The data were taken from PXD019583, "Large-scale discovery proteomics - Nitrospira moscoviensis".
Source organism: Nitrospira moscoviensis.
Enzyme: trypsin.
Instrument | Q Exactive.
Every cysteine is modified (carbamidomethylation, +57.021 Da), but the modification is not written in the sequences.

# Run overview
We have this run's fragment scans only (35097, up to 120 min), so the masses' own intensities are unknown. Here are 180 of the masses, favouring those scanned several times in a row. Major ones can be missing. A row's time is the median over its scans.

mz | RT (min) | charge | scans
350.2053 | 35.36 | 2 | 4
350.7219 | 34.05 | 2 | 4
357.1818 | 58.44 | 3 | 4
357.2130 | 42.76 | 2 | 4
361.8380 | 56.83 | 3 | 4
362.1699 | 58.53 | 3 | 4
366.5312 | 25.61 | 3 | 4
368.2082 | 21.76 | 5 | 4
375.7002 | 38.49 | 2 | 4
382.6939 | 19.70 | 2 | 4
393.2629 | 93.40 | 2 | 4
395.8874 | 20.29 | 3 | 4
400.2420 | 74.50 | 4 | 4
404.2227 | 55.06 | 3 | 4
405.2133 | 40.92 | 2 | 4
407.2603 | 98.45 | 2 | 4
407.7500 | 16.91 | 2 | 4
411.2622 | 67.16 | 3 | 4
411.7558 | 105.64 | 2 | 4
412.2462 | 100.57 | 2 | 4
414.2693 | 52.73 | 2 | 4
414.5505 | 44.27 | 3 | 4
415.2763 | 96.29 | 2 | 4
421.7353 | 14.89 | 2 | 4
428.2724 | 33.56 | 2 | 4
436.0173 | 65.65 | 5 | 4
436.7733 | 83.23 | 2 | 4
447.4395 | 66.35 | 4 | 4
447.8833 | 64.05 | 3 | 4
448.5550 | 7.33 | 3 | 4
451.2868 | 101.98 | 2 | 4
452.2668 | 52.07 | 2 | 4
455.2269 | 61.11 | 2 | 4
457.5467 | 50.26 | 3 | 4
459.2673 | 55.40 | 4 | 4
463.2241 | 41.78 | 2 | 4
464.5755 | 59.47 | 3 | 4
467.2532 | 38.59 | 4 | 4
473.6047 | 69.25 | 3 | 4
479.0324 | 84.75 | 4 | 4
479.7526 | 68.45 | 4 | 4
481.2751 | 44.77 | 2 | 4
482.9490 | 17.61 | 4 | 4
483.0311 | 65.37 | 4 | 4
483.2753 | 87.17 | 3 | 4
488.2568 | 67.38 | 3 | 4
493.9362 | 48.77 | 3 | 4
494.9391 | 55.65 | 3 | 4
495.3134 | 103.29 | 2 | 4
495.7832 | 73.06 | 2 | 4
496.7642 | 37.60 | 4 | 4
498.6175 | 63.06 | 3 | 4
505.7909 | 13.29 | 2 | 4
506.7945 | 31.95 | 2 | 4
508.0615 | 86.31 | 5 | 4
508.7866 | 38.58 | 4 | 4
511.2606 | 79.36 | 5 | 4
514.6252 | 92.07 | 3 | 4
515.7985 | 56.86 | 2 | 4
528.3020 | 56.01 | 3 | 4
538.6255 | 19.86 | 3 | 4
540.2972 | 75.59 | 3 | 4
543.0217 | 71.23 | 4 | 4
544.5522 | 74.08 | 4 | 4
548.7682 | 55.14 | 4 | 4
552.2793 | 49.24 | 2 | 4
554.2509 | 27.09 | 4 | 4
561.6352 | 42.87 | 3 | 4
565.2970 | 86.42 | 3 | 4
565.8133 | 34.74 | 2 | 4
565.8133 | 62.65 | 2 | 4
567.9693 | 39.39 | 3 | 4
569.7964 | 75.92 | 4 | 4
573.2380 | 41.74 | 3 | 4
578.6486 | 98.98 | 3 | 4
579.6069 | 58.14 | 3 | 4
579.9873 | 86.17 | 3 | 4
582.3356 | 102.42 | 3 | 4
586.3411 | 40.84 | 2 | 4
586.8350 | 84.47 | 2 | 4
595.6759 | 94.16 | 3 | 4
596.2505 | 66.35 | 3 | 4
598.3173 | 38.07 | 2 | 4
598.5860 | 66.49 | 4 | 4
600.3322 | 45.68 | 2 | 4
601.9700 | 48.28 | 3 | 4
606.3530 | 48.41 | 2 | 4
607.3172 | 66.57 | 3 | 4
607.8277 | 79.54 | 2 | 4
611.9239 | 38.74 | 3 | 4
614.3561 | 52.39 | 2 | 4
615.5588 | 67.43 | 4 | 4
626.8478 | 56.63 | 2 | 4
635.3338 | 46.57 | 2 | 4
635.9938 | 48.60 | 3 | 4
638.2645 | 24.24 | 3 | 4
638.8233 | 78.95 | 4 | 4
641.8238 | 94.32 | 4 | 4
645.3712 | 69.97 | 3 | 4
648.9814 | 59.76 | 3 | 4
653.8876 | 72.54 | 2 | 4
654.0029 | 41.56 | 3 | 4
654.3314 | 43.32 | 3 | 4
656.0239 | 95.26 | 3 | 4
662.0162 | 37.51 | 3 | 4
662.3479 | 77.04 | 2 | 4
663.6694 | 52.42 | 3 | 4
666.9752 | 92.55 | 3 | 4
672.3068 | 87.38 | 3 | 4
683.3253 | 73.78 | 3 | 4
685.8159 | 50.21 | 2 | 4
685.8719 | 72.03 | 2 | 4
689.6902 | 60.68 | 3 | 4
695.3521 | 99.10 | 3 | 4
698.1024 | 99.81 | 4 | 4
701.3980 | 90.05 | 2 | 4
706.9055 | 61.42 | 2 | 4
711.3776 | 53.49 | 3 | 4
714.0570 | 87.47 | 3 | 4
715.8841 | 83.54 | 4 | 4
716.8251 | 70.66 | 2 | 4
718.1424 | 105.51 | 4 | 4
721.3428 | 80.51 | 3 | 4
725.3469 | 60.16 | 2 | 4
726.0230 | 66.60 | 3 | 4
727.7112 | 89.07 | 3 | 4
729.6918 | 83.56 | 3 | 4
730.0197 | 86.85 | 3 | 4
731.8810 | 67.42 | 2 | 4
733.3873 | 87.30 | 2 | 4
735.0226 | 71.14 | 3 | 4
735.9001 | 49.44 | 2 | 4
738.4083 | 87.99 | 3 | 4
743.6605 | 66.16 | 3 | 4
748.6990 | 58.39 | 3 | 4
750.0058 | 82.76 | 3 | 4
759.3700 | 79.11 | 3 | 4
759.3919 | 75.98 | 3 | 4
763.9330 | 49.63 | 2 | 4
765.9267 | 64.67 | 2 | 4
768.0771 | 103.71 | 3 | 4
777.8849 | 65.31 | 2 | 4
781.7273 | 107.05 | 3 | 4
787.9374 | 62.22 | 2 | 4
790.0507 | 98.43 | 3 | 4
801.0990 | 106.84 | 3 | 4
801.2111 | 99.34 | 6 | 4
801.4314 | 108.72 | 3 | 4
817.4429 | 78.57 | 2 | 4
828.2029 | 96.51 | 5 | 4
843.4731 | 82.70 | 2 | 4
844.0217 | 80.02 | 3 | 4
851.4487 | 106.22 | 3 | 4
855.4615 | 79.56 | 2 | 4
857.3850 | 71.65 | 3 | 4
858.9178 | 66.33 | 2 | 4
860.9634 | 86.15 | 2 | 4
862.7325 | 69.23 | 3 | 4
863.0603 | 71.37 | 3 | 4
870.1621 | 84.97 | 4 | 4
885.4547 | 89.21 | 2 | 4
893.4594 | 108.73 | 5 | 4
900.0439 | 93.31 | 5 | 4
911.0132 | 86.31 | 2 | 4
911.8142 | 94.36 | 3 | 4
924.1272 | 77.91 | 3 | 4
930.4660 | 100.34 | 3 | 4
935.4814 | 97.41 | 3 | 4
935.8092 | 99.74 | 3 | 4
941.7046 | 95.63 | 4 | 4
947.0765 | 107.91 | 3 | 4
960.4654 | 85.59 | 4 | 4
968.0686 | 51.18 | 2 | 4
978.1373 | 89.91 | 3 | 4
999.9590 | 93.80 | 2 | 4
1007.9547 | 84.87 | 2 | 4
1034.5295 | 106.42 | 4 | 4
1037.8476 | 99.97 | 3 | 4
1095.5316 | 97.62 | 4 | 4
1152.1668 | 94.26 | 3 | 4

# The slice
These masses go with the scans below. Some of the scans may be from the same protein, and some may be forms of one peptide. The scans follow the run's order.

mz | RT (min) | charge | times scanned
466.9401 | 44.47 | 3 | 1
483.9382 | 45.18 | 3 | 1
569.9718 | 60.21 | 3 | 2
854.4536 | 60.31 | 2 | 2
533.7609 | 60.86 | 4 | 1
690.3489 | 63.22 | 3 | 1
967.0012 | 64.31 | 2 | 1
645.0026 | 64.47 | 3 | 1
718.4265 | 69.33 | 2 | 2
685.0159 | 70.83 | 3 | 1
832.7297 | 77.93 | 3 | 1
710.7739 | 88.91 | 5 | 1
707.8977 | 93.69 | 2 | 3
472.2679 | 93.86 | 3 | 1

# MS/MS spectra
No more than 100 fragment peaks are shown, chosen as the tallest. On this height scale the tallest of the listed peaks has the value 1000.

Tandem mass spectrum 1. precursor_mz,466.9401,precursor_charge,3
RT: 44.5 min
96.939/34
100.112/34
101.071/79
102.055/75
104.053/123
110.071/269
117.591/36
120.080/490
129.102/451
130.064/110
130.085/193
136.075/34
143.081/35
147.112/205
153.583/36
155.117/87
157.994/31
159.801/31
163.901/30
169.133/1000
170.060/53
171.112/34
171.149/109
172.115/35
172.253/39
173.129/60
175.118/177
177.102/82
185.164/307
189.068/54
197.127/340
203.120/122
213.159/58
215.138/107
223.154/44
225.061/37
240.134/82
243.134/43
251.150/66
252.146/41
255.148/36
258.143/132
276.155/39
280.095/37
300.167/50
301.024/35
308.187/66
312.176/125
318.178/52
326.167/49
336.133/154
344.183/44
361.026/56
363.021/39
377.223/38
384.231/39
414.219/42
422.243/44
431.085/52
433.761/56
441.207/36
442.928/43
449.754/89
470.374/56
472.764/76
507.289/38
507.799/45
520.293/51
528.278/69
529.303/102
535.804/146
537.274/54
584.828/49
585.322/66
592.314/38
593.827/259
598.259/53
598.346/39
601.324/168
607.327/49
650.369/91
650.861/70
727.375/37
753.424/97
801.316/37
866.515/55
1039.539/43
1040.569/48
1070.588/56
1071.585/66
What it could be:
1. VIELTVEVANRR [high, 99%]
Protein: 4-hydroxy-tetrahydrodipicolinate synthase (dapA, A0A0K2G8B5)
Labelled peaks: 102.055 [imm. E]; 175.118 [y1]; 185.164 [a2]; 213.159 [b2]; 308.187 [y5^2+]; 422.243 [y7^2+]; 472.764 [y8^2+]; 529.303 [y9^2+]; 584.828 [y10-H2O^2+]; 593.827 [y10^2+]; 650.369 [y11^2+]; 727.375 [y6-NH3]

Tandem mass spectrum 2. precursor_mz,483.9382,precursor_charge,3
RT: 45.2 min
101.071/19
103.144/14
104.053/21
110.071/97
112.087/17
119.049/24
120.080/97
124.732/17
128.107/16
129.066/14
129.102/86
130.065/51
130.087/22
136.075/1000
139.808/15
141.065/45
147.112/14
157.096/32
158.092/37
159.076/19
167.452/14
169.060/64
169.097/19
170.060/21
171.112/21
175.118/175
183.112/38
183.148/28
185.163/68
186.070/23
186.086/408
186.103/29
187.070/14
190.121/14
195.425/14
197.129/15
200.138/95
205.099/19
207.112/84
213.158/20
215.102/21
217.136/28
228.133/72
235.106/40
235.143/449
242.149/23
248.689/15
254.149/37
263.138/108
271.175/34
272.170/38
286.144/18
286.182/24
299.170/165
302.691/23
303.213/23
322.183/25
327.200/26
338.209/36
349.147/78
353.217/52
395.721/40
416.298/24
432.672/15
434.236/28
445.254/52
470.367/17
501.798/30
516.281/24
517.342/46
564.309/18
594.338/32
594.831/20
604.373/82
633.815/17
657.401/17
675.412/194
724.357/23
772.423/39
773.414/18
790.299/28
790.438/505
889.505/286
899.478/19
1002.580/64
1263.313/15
What it could be:
1. VYANLVDASTLKR [high, 99%]
Protein: 3-isopropylmalate dehydrogenase (leuB, A0A0K2G8M7)
Labelled peaks: 112.087 [imm. R-NH3]; 136.075 [imm. Y]; 141.065 [internal-AS-H2O]; 158.092 [y1-NH3]; 159.076 [internal-AS]; 175.118 [y1]; 185.163 [internal-LV-CO]; 186.086 [internal-AN]; 187.070 [internal-DA]; 200.138 [y3-NH3^2+]; 207.112 [internal-YA-CO]; 213.158 [internal-LV]; 215.102 [internal-VD]; 228.133 [internal-NL]; 235.106 [internal-YA]; 235.143 [a2]; 263.138 [b2]; 286.182 [y2-NH3]; 299.170 [internal-ANL]; 302.691 [y5^2+]; 303.213 [y2]; 327.200 [internal-NLV]; 338.209 [y6^2+]; 349.147 [internal-YAN]; 395.721 [y7^2+]; 416.298 [y3]; 445.254 [y8^2+]; 501.798 [y9^2+]; 517.342 [y4]; 594.338 [y11^2+]; 604.373 [y5]; 657.401 [y6-H2O]; 675.412 [y6]; 772.423 [y7-H2O]; 773.414 [y7-NH3]; 790.438 [y7]; 889.505 [y8]; 1002.580 [y9]

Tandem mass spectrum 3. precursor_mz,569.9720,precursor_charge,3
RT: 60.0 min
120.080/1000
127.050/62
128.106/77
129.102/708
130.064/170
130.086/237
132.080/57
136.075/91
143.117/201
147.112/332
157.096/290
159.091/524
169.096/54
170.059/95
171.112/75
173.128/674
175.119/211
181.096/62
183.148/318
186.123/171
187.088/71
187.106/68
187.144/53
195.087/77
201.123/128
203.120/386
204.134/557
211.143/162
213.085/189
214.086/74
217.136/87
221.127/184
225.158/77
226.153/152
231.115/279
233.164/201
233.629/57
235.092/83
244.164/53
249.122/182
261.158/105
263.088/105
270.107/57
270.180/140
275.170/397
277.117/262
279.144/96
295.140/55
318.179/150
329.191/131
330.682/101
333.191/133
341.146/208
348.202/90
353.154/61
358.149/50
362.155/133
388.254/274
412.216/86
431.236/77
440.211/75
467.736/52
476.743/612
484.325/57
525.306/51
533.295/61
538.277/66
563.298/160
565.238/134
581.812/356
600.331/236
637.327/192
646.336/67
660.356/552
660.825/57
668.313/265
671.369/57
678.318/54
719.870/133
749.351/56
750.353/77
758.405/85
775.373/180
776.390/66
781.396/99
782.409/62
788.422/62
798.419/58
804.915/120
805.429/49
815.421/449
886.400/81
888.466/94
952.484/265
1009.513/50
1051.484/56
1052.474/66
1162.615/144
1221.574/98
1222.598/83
What it could be:
1. VGLFEPIHGSAPDIAGK [high, 99%]
Protein: 3-isopropylmalate dehydrogenase (leuB, A0A0K2G8M7)
Labelled peaks: 120.080 [imm. F]; 129.102 [a2]; 130.086 [y1-NH3]; 143.117 [internal-GL-CO]; 147.112 [y1]; 157.096 [b2]; 169.096 [internal-AP]; 171.112 [internal-GL]; 183.148 [internal-PI-CO]; 186.123 [y2-H2O]; 187.106 [y2-NH3]; 195.087 [internal-HG]; 204.134 [y2]; 211.143 [internal-PI]; 213.085 [internal-PD]; 233.164 [internal-LF-CO]; 249.122 [internal-FE-CO]; 261.158 [internal-LF]; 270.180 [b3]; 275.170 [y3]; 277.117 [internal-FE]; 318.179 [internal-GLF]; 348.202 [internal-PIH]; 353.154 [internal-HGSA]; 388.254 [y4]; 467.736 [y10-H2O^2+]; 476.743 [y10^2+]; 581.812 [y12^2+]; 600.331 [y6]; 637.327 [y13-H2O^2+]; 646.336 [y13^2+]; 660.825 [b13^2+]; 671.369 [y7]; 719.870 [y14^2+]; 758.405 [y8]; 781.396 [b16^2+]; 804.915 [y16^2+]; 815.421 [y9]; 952.484 [y10]; 1162.615 [y12]

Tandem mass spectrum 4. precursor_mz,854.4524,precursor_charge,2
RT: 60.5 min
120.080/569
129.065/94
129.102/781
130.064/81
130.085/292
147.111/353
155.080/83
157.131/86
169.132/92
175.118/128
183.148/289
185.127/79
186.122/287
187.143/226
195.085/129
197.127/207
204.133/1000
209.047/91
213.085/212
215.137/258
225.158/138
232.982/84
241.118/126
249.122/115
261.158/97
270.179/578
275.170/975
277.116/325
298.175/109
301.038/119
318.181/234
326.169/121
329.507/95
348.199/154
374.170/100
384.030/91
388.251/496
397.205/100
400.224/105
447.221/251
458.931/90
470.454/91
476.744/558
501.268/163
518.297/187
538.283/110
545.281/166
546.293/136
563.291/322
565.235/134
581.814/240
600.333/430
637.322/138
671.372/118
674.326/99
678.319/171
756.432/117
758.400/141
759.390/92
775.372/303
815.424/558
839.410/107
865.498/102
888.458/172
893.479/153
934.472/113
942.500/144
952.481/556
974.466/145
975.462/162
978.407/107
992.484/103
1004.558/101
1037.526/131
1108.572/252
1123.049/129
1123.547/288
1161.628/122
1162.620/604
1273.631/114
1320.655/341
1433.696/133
Same neutral mass as scan 3, in a different charge state. Recurring here: scan 3's y6, y7, y8, y9, y10, y10^2+, y12 and y12^2+.
What it could be:
1. VGLFEPIHGSAPDIAGK [high, 99%]
Protein: 3-isopropylmalate dehydrogenase (leuB, A0A0K2G8M7)
Labelled peaks: 120.080 [imm. F]; 129.065 [internal-AG]; 129.102 [a2]; 130.085 [y1-NH3]; 147.111 [y1]; 157.131 [internal-IA-CO]; 185.127 [internal-IA]; 186.122 [y2-H2O]; 195.085 [internal-HG]; 204.133 [y2]; 213.085 [internal-PD]; 249.122 [internal-FE-CO]; 261.158 [internal-LF]; 270.179 [b3]; 275.170 [y3]; 277.116 [internal-FE]; 318.181 [internal-GLF]; 326.169 [internal-PDI]; 348.199 [internal-PIH]; 374.170 [internal-FEP]; 388.251 [y4]; 397.205 [internal-APDI]; 447.221 [internal-GLFE]; 476.744 [y10^2+]; 518.297 [a5]; 546.293 [b5]; 563.291 [internal-PIHGSA]; 581.814 [y12^2+]; 600.333 [y6]; 637.322 [y13-H2O^2+]; 671.372 [y7]; 756.432 [b7]; 758.400 [y8]; 815.424 [y9]; 893.479 [b8]; 934.472 [y10-H2O]; 952.481 [y10]; 1037.526 [b10]; 1108.572 [b11]; 1162.620 [y12]; 1273.631 [y13-H2O]; 1320.655 [b13]

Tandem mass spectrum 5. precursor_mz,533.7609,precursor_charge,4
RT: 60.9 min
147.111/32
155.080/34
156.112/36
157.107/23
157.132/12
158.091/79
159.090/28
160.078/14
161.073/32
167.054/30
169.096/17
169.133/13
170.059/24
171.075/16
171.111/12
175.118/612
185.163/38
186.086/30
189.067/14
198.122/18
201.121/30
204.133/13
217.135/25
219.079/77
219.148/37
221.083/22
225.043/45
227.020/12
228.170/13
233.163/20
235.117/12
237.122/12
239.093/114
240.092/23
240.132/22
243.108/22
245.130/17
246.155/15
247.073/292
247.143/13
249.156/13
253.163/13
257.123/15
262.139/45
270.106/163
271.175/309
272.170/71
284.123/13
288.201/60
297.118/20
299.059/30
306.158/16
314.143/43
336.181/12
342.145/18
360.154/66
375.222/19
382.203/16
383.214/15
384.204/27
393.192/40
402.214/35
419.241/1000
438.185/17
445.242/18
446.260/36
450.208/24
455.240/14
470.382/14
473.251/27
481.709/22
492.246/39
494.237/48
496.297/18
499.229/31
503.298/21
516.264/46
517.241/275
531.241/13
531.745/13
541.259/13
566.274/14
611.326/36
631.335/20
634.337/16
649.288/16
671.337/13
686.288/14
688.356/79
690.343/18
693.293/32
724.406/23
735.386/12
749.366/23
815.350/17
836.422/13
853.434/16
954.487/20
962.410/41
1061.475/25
What it could be:
1. YHHTFEFVPGDIGGQAIDK isolated at M+1 [fairly high, 90%]
Protein: 3-isopropylmalate dehydrogenase (leuB, A0A0K2G8M7)
Labelled peaks: 147.111 [y1]; 262.139 [y2]; 375.222 [y3]; 438.185 [b3]; 446.260 [y4]; 481.709 [b7^2+]; 531.241 [b8^2+]; 531.745 [b8^2+ isotope]; 631.335 [y6]; 671.337 [y7-NH3]; 686.288 [b5]; 688.356 [y7]; 815.350 [b6]; 962.410 [b7]; 1061.475 [b8]

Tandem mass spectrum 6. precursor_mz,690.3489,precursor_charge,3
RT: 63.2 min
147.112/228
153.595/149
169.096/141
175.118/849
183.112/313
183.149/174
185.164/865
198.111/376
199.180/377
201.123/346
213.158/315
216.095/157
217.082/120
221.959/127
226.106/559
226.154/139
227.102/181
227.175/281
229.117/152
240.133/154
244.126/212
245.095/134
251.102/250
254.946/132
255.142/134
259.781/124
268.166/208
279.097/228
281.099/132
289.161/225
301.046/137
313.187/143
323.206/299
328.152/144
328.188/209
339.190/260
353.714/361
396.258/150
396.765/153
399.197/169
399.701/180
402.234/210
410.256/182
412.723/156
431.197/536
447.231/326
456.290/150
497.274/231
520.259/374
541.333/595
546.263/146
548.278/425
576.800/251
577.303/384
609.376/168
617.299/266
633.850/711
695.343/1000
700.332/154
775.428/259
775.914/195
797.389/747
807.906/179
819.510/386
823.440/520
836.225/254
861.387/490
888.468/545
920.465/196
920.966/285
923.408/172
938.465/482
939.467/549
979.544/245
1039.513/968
What it could be:
1. IDPELRLPLCPM(+15.99)AQENR isolated at M+1 [medium, 70%]
Protein: 4-hydroxy-tetrahydrodipicolinate synthase (dapA, A0A0K2G8B5), if the peptide is right
Labelled peaks: 175.118 [y1]; 201.123 [a2]; 229.117 [b2]; 289.161 [y2]; 399.197 [y7-CH4SO^2+]; 399.701 [y7-CH4SO^2+ isotope]; 431.197 [y7^2+]; 546.263 [y4]; 617.299 [y5]; 700.332 [y6-CH4SO]; 797.389 [y7-CH4SO]; 861.387 [y7]; 888.468 [y15-CH4SO^2+]; 920.465 [y15^2+]; 920.966 [y15^2+ isotope]; 938.465 [b16-H2O^2+]

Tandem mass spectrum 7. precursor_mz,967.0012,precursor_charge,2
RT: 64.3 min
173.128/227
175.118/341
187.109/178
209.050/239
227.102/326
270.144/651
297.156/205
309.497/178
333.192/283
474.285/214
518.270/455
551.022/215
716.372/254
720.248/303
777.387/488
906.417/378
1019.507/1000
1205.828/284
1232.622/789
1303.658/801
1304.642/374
What it could be:
1. VTSVDKANVLESSELWR [high, 99%]
Protein: 3-isopropylmalate dehydrogenase (leuB, A0A0K2G8M7)
Labelled peaks: 173.128 [a2]; 175.118 [y1]; 187.109 [internal-SV]; 270.144 [b3-H2O]; 474.285 [y3]; 716.372 [y12^2+]; 777.387 [y6]; 906.417 [y7]; 1019.507 [y8]; 1232.622 [y10]; 1303.658 [y11]

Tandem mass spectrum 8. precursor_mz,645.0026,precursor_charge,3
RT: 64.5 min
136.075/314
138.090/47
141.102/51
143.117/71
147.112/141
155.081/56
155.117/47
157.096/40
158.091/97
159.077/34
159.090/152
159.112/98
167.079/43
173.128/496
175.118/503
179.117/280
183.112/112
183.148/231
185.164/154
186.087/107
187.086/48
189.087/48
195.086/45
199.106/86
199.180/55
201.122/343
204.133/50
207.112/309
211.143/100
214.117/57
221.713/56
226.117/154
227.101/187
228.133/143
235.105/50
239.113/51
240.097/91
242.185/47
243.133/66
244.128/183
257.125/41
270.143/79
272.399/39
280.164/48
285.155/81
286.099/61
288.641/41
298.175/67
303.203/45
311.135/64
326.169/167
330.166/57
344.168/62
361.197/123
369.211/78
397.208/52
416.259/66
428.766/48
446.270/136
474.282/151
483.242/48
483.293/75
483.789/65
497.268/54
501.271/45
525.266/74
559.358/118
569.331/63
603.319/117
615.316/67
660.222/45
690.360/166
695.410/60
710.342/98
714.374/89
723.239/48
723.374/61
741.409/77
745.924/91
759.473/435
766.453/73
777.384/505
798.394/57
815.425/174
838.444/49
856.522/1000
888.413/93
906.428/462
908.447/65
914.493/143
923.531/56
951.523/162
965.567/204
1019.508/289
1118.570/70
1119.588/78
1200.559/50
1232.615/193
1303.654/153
The same neutral mass as scan 7, at another charge and at about the same time. The peaks in common include that scan's y1, y3, y6, y7, y8, y10 and y11.
What it could be:
1. VTSVDKANVLESSELWR [high, 99%]
Protein: 3-isopropylmalate dehydrogenase (leuB, A0A0K2G8M7)
Labelled peaks: 158.091 [y1-NH3]; 159.090 [imm. W]; 173.128 [a2]; 175.118 [y1]; 183.112 [b2-H2O]; 201.122 [b2]; 270.143 [b3-H2O]; 285.155 [internal-ANV]; 330.166 [internal-LES]; 344.168 [y2-NH3]; 361.197 [y2]; 369.211 [b4-H2O]; 474.282 [y3]; 603.319 [y4]; 690.360 [y5]; 777.384 [y6]; 798.394 [b8-NH3]; 815.425 [b8]; 888.413 [y7-H2O]; 906.428 [y7]; 908.447 [y16-H2O^2+]; 914.493 [b9]; 1019.508 [y8]; 1118.570 [y9]; 1232.615 [y10]; 1303.654 [y11]

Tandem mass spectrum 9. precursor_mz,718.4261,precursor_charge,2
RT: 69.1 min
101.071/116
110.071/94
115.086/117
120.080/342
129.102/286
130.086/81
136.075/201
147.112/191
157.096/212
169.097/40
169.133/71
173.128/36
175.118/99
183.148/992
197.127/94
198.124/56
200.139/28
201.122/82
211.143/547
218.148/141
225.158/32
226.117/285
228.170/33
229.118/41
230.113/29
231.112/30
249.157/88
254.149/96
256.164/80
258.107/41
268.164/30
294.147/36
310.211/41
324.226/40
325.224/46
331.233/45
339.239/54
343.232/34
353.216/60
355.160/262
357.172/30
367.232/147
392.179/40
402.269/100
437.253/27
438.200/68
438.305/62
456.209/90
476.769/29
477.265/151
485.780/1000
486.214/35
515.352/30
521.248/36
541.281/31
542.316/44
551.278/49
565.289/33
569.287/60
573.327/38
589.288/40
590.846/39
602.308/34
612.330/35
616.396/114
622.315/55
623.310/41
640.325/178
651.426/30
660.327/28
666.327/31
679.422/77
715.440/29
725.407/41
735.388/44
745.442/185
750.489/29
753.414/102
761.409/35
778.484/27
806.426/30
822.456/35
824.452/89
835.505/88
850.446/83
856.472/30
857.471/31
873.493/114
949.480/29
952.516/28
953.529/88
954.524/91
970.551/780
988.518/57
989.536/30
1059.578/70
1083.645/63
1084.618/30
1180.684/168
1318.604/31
What it could be:
1. VGVPLPQETLALAK [high, 99%]
Protein: 3-isopropylmalate dehydrogenase (leuB, A0A0K2G8M7)
Labelled peaks: 101.071 [imm. Q]; 129.102 [a2]; 130.086 [y1-NH3]; 147.112 [y1]; 157.096 [b2]; 200.139 [y2-H2O]; 201.122 [y2-NH3]; 218.148 [y2]; 228.170 [a3]; 254.149 [internal-GVP]; 256.164 [b3]; 310.211 [internal-VPL]; 325.224 [a4]; 331.233 [y3]; 353.216 [b4]; 355.160 [internal-PQE]; 367.232 [internal-GVPL]; 402.269 [y4]; 437.253 [y8^2+]; 456.209 [internal-PQET]; 476.769 [y9-H2O^2+]; 477.265 [y9-NH3^2+]; 485.780 [y9^2+]; 515.352 [y5]; 542.316 [y10^2+]; 569.287 [internal-PQETL]; 590.846 [y11^2+]; 616.396 [y6]; 640.325 [internal-PQETLA]; 745.442 [y7]; 856.472 [y8-NH3]; 857.471 [y8-NH3 isotope]; 873.493 [y8]; 953.529 [y9-NH3]; 954.524 [y9-NH3 isotope]; 970.551 [y9]; 1180.684 [y11]

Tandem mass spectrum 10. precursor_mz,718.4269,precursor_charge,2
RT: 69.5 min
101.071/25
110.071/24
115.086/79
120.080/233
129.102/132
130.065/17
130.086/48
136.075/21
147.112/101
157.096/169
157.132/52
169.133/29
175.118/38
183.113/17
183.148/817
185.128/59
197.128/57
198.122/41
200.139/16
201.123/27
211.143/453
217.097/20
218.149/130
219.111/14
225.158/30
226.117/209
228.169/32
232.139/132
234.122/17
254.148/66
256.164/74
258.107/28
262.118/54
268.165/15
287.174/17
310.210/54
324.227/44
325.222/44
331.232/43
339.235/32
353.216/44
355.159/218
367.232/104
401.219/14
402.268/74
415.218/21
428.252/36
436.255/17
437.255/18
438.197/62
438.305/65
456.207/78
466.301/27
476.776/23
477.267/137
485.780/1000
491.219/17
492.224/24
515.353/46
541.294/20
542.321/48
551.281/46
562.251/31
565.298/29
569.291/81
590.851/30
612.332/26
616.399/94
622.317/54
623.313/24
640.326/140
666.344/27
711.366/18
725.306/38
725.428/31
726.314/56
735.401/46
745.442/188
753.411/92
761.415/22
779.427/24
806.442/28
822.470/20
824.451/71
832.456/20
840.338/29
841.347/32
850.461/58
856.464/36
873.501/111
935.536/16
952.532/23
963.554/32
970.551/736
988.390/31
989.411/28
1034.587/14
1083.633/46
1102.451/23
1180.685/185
Same precursor as scan 9 and at about the same time. Shared peaks include that scan's y7, y8, y8^2+, y9, y9^2+, y10^2+, y11 and y11^2+.
What it could be:
1. VGVPLPQETLALAK [high, 99%]
Protein: 3-isopropylmalate dehydrogenase (leuB, A0A0K2G8M7)
Labelled peaks: 101.071 [imm. Q]; 129.102 [a2]; 130.086 [y1-NH3]; 147.112 [y1]; 157.096 [b2]; 157.132 [internal-LA-CO]; 169.133 [internal-VP-CO]; 183.148 [internal-PL-CO]; 185.128 [internal-LA]; 197.128 [internal-VP]; 198.122 [internal-PQ-CO]; 200.139 [y2-H2O]; 201.123 [y2-NH3]; 211.143 [internal-PL]; 218.149 [y2]; 226.117 [internal-PQ]; 228.169 [a3]; 254.148 [internal-GVP]; 256.164 [b3]; 258.107 [internal-QE]; 310.210 [internal-VPL]; 325.222 [a4]; 331.232 [y3]; 353.216 [b4]; 355.159 [internal-PQE]; 367.232 [internal-GVPL]; 402.268 [y4]; 415.218 [internal-ETLA]; 428.252 [y8-H2O^2+]; 436.255 [internal-PLPQ]; 437.255 [y8^2+]; 438.305 [a5]; 456.207 [internal-PQET]; 466.301 [b5]; 476.776 [y9-H2O^2+]; 477.267 [y9-NH3^2+]; 485.780 [y9^2+]; 515.353 [y5]; 542.321 [y10^2+]; 565.298 [internal-PLPQE]; 569.291 [internal-PQETL]; 590.851 [y11^2+]; 616.399 [y6]; 640.326 [internal-PQETLA]; 666.344 [internal-PLPQET]; 745.442 [y7]; 873.501 [y8]; 970.551 [y9]; 1034.587 [b10]; 1083.633 [y10]; 1180.685 [y11]

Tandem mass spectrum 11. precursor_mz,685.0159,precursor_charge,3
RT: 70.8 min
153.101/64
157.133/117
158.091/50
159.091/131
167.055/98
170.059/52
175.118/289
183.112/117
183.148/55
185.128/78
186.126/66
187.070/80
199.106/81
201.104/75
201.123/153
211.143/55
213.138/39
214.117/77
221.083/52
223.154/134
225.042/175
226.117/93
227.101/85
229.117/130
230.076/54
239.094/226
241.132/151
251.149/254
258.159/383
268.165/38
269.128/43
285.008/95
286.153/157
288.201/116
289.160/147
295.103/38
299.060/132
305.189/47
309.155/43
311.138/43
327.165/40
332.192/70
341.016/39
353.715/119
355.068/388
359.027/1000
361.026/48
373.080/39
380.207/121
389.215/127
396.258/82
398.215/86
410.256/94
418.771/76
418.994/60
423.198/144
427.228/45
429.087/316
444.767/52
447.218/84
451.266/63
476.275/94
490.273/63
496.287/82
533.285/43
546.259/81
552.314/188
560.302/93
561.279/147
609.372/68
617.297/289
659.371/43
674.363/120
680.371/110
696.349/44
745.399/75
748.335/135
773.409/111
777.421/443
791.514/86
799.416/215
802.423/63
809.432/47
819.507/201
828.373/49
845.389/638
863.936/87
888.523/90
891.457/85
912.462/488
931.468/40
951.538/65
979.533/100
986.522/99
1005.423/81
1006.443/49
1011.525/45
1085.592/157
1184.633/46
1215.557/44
What it could be:
1. IDPELRLPLCPMAQENR isolated at M+1 [high, 99%]
Protein: 4-hydroxy-tetrahydrodipicolinate synthase (dapA, A0A0K2G8B5)
Labelled peaks: 158.091 [y1-NH3]; 175.118 [y1]; 201.123 [a2]; 229.117 [b2]; 289.160 [y2]; 309.155 [y5^2+]; 423.198 [y7^2+]; 496.287 [internal-PELR]; 546.259 [y4]; 609.372 [internal-PELRL]; 617.297 [y5]; 748.335 [y6]; 799.416 [y13^2+]; 845.389 [y7]; 863.936 [y14^2+]; 912.462 [y15^2+]; 1005.423 [y8]; 1215.557 [y10]

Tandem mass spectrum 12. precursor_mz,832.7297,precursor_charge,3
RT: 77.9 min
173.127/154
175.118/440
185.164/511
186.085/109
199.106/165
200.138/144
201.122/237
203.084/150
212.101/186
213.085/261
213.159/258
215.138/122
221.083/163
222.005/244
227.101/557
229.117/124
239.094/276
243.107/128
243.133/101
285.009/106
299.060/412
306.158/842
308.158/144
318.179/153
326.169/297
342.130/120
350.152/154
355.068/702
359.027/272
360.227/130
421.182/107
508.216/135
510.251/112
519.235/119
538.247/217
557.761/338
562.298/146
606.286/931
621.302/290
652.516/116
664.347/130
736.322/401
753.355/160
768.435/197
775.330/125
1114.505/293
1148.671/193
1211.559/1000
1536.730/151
What it could be:
1. IVFAMANPDPEVPPEIAMTHCR isolated at M+1 [fairly high, 85%]
Protein: Malate dehydrogenase (Oxaloacetate-decarboxylating) (maeA, A0A0K2GC35)
Labelled peaks: 175.118 [y1]; 185.164 [a2]; 213.159 [b2]; 308.158 [internal-PEV-H2O]; 318.179 [internal-VFA]; 326.169 [internal-PEV]; 342.130 [internal-DPE]; 350.152 [internal-FAM]; 360.227 [b3]; 538.247 [internal-PDPEV]; 557.761 [y9^2+]; 562.298 [b5]; 606.286 [y10^2+]; 775.330 [y6]; 1114.505 [y9]; 1211.559 [y10]; 1536.730 [y13]

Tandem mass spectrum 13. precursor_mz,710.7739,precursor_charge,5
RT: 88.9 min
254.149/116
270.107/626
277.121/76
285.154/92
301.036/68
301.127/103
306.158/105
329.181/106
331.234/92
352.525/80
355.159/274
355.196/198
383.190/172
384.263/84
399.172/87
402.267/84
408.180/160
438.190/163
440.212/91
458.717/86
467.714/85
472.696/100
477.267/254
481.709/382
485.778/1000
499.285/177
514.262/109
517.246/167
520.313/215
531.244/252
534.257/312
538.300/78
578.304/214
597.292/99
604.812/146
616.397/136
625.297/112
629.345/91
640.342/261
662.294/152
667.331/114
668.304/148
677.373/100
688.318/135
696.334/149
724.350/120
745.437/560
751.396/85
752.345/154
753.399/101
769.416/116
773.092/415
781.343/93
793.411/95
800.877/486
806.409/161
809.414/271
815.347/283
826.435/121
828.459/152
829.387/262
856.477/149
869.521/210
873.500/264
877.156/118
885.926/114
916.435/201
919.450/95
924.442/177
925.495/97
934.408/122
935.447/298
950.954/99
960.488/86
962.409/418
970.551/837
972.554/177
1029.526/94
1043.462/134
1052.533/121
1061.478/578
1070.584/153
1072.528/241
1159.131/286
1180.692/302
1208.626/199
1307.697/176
What it could be:
1. YHHTFEFVPGDIGGQAIDKVGVPLPQETLALAK isolated at M+2 [fairly high, 90%]
Protein: 3-isopropylmalate dehydrogenase (leuB, A0A0K2G8M7)
Labelled peaks: 254.149 [internal-VPG]; 270.107 [internal-PGD]; 301.127 [b2]; 331.234 [y3]; 355.159 [internal-PQE]; 383.190 [internal-PGDI]; 399.172 [b6-H2O^2+]; 402.267 [y4]; 408.180 [b6^2+]; 438.190 [b3]; 440.212 [internal-PGDIG]; 472.696 [b7-H2O^2+]; 477.267 [y9-NH3^2+]; 481.709 [b7^2+]; 485.778 [y9^2+]; 531.244 [b8^2+]; 616.397 [y6]; 662.294 [b18^3+]; 745.437 [y7]; 815.347 [b6]; 856.477 [y8-NH3]; 873.500 [y8]; 935.447 [b17^2+]; 962.409 [b7]; 970.551 [y9]; 1043.462 [b8-H2O]; 1061.478 [b8]; 1180.692 [y11]

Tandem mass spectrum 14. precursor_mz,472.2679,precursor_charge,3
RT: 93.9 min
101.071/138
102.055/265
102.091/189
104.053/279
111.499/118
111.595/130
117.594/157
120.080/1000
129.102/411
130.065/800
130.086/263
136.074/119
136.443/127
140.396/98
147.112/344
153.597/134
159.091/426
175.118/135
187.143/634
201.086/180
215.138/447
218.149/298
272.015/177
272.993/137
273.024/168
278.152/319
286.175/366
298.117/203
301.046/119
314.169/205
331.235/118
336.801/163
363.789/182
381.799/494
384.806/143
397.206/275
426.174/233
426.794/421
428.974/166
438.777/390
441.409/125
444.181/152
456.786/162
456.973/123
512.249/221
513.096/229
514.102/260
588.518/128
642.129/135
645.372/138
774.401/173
What it could be:
1. TLAELIEWQIAK [high, 99%]
Protein: 4-hydroxy-tetrahydrodipicolinate synthase (dapA, A0A0K2G8B5)
Labelled peaks: 101.071 [imm. Q]; 102.055 [imm. E]; 129.102 [y1-H2O]; 130.086 [y1-NH3]; 147.112 [y1]; 159.091 [imm. W]; 187.143 [a2]; 215.138 [b2]; 218.149 [y2]; 286.175 [b3]; 314.169 [internal-LAE]; 331.235 [y3]; 397.206 [b4-H2O]; 645.372 [y5]

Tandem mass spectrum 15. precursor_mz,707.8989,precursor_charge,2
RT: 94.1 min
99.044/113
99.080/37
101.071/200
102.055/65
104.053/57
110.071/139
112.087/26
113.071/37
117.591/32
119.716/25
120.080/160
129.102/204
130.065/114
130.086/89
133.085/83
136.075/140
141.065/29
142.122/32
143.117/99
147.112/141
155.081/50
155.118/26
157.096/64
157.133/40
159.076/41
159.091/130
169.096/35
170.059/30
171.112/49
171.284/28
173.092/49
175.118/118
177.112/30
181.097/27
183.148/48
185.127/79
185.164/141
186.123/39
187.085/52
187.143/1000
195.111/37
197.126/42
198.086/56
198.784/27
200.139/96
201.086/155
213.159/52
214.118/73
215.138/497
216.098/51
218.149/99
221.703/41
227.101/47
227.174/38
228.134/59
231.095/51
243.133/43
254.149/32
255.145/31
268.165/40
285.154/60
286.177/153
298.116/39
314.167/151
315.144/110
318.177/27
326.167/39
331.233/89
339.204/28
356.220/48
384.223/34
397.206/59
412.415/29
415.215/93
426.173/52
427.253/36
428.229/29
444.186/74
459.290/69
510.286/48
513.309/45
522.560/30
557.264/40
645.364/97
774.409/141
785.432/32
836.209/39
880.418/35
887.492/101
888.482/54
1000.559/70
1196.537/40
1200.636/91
The same neutral mass as scan 14, at another charge and at about the same time. Recurring here: that scan's b2, b3, y1, y2, y3 and y5.
What it could be:
1. TLAELIEWQIAK [high, 99%]
Protein: 4-hydroxy-tetrahydrodipicolinate synthase (dapA, A0A0K2G8B5)
Labelled peaks: 101.071 [imm. Q]; 102.055 [imm. E]; 129.102 [y1-H2O]; 130.086 [y1-NH3]; 147.112 [y1]; 159.091 [imm. W]; 187.143 [a2]; 197.126 [b2-H2O]; 200.139 [y2-H2O]; 215.138 [b2]; 218.149 [y2]; 268.165 [b3-H2O]; 286.177 [b3]; 314.167 [internal-LAE]; 331.233 [y3]; 397.206 [b4-H2O]; 415.215 [b4]; 426.173 [internal-EWQ-H2O]; 427.253 [internal-LAEL]; 428.229 [internal-WQI]; 444.186 [internal-EWQ]; 459.290 [y4]; 510.286 [b5-H2O]; 645.364 [y5]; 774.409 [y6]; 887.492 [y7]

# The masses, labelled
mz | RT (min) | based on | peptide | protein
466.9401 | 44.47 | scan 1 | VIELTVEVANRR | dapA
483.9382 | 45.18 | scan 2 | VYANLVDASTLKR | leuB
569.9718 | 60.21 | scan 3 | VGLFEPIHGSAPDIAGK | leuB
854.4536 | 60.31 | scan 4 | VGLFEPIHGSAPDIAGK | leuB
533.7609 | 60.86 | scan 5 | YHHTFEFVPGDIGGQAIDK isolated at M+1 | leuB
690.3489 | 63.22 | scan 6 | IDPELRLPLCPM(+15.99)AQENR isolated at M+1 (uncertain) | dapA, if the peptide is right
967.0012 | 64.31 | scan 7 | VTSVDKANVLESSELWR | leuB
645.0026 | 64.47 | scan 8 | VTSVDKANVLESSELWR | leuB
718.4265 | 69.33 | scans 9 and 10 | VGVPLPQETLALAK | leuB
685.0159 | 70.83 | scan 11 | IDPELRLPLCPMAQENR isolated at M+1 | dapA
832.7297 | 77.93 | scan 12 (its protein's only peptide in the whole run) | IVFAMANPDPEVPPEIAMTHCR isolated at M+1 | maeA (rests on one peptide)
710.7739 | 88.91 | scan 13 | YHHTFEFVPGDIGGQAIDKVGVPLPQETLALAK isolated at M+2 | leuB
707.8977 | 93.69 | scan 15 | TLAELIEWQIAK | dapA
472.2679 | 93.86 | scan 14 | TLAELIEWQIAK | dapA

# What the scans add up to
- Scans 1, 11, 14 and 15: 3 peptides of 4-hydroxy-tetrahydrodipicolinate synthase (dapA, A0A0K2G8B5). These scans cover residues 22-33, 58-69 and 261-277 of its 290 residues. Scan 6 may belong here too.
- Scans 2, 3, 4, 5, 7, 8, 9, 10 and 13: 6 peptides of 3-isopropylmalate dehydrogenase (leuB, A0A0K2G8M7). These scans cover residues 32-64, 110-122, 187-203 and 273-289 of its 357 residues.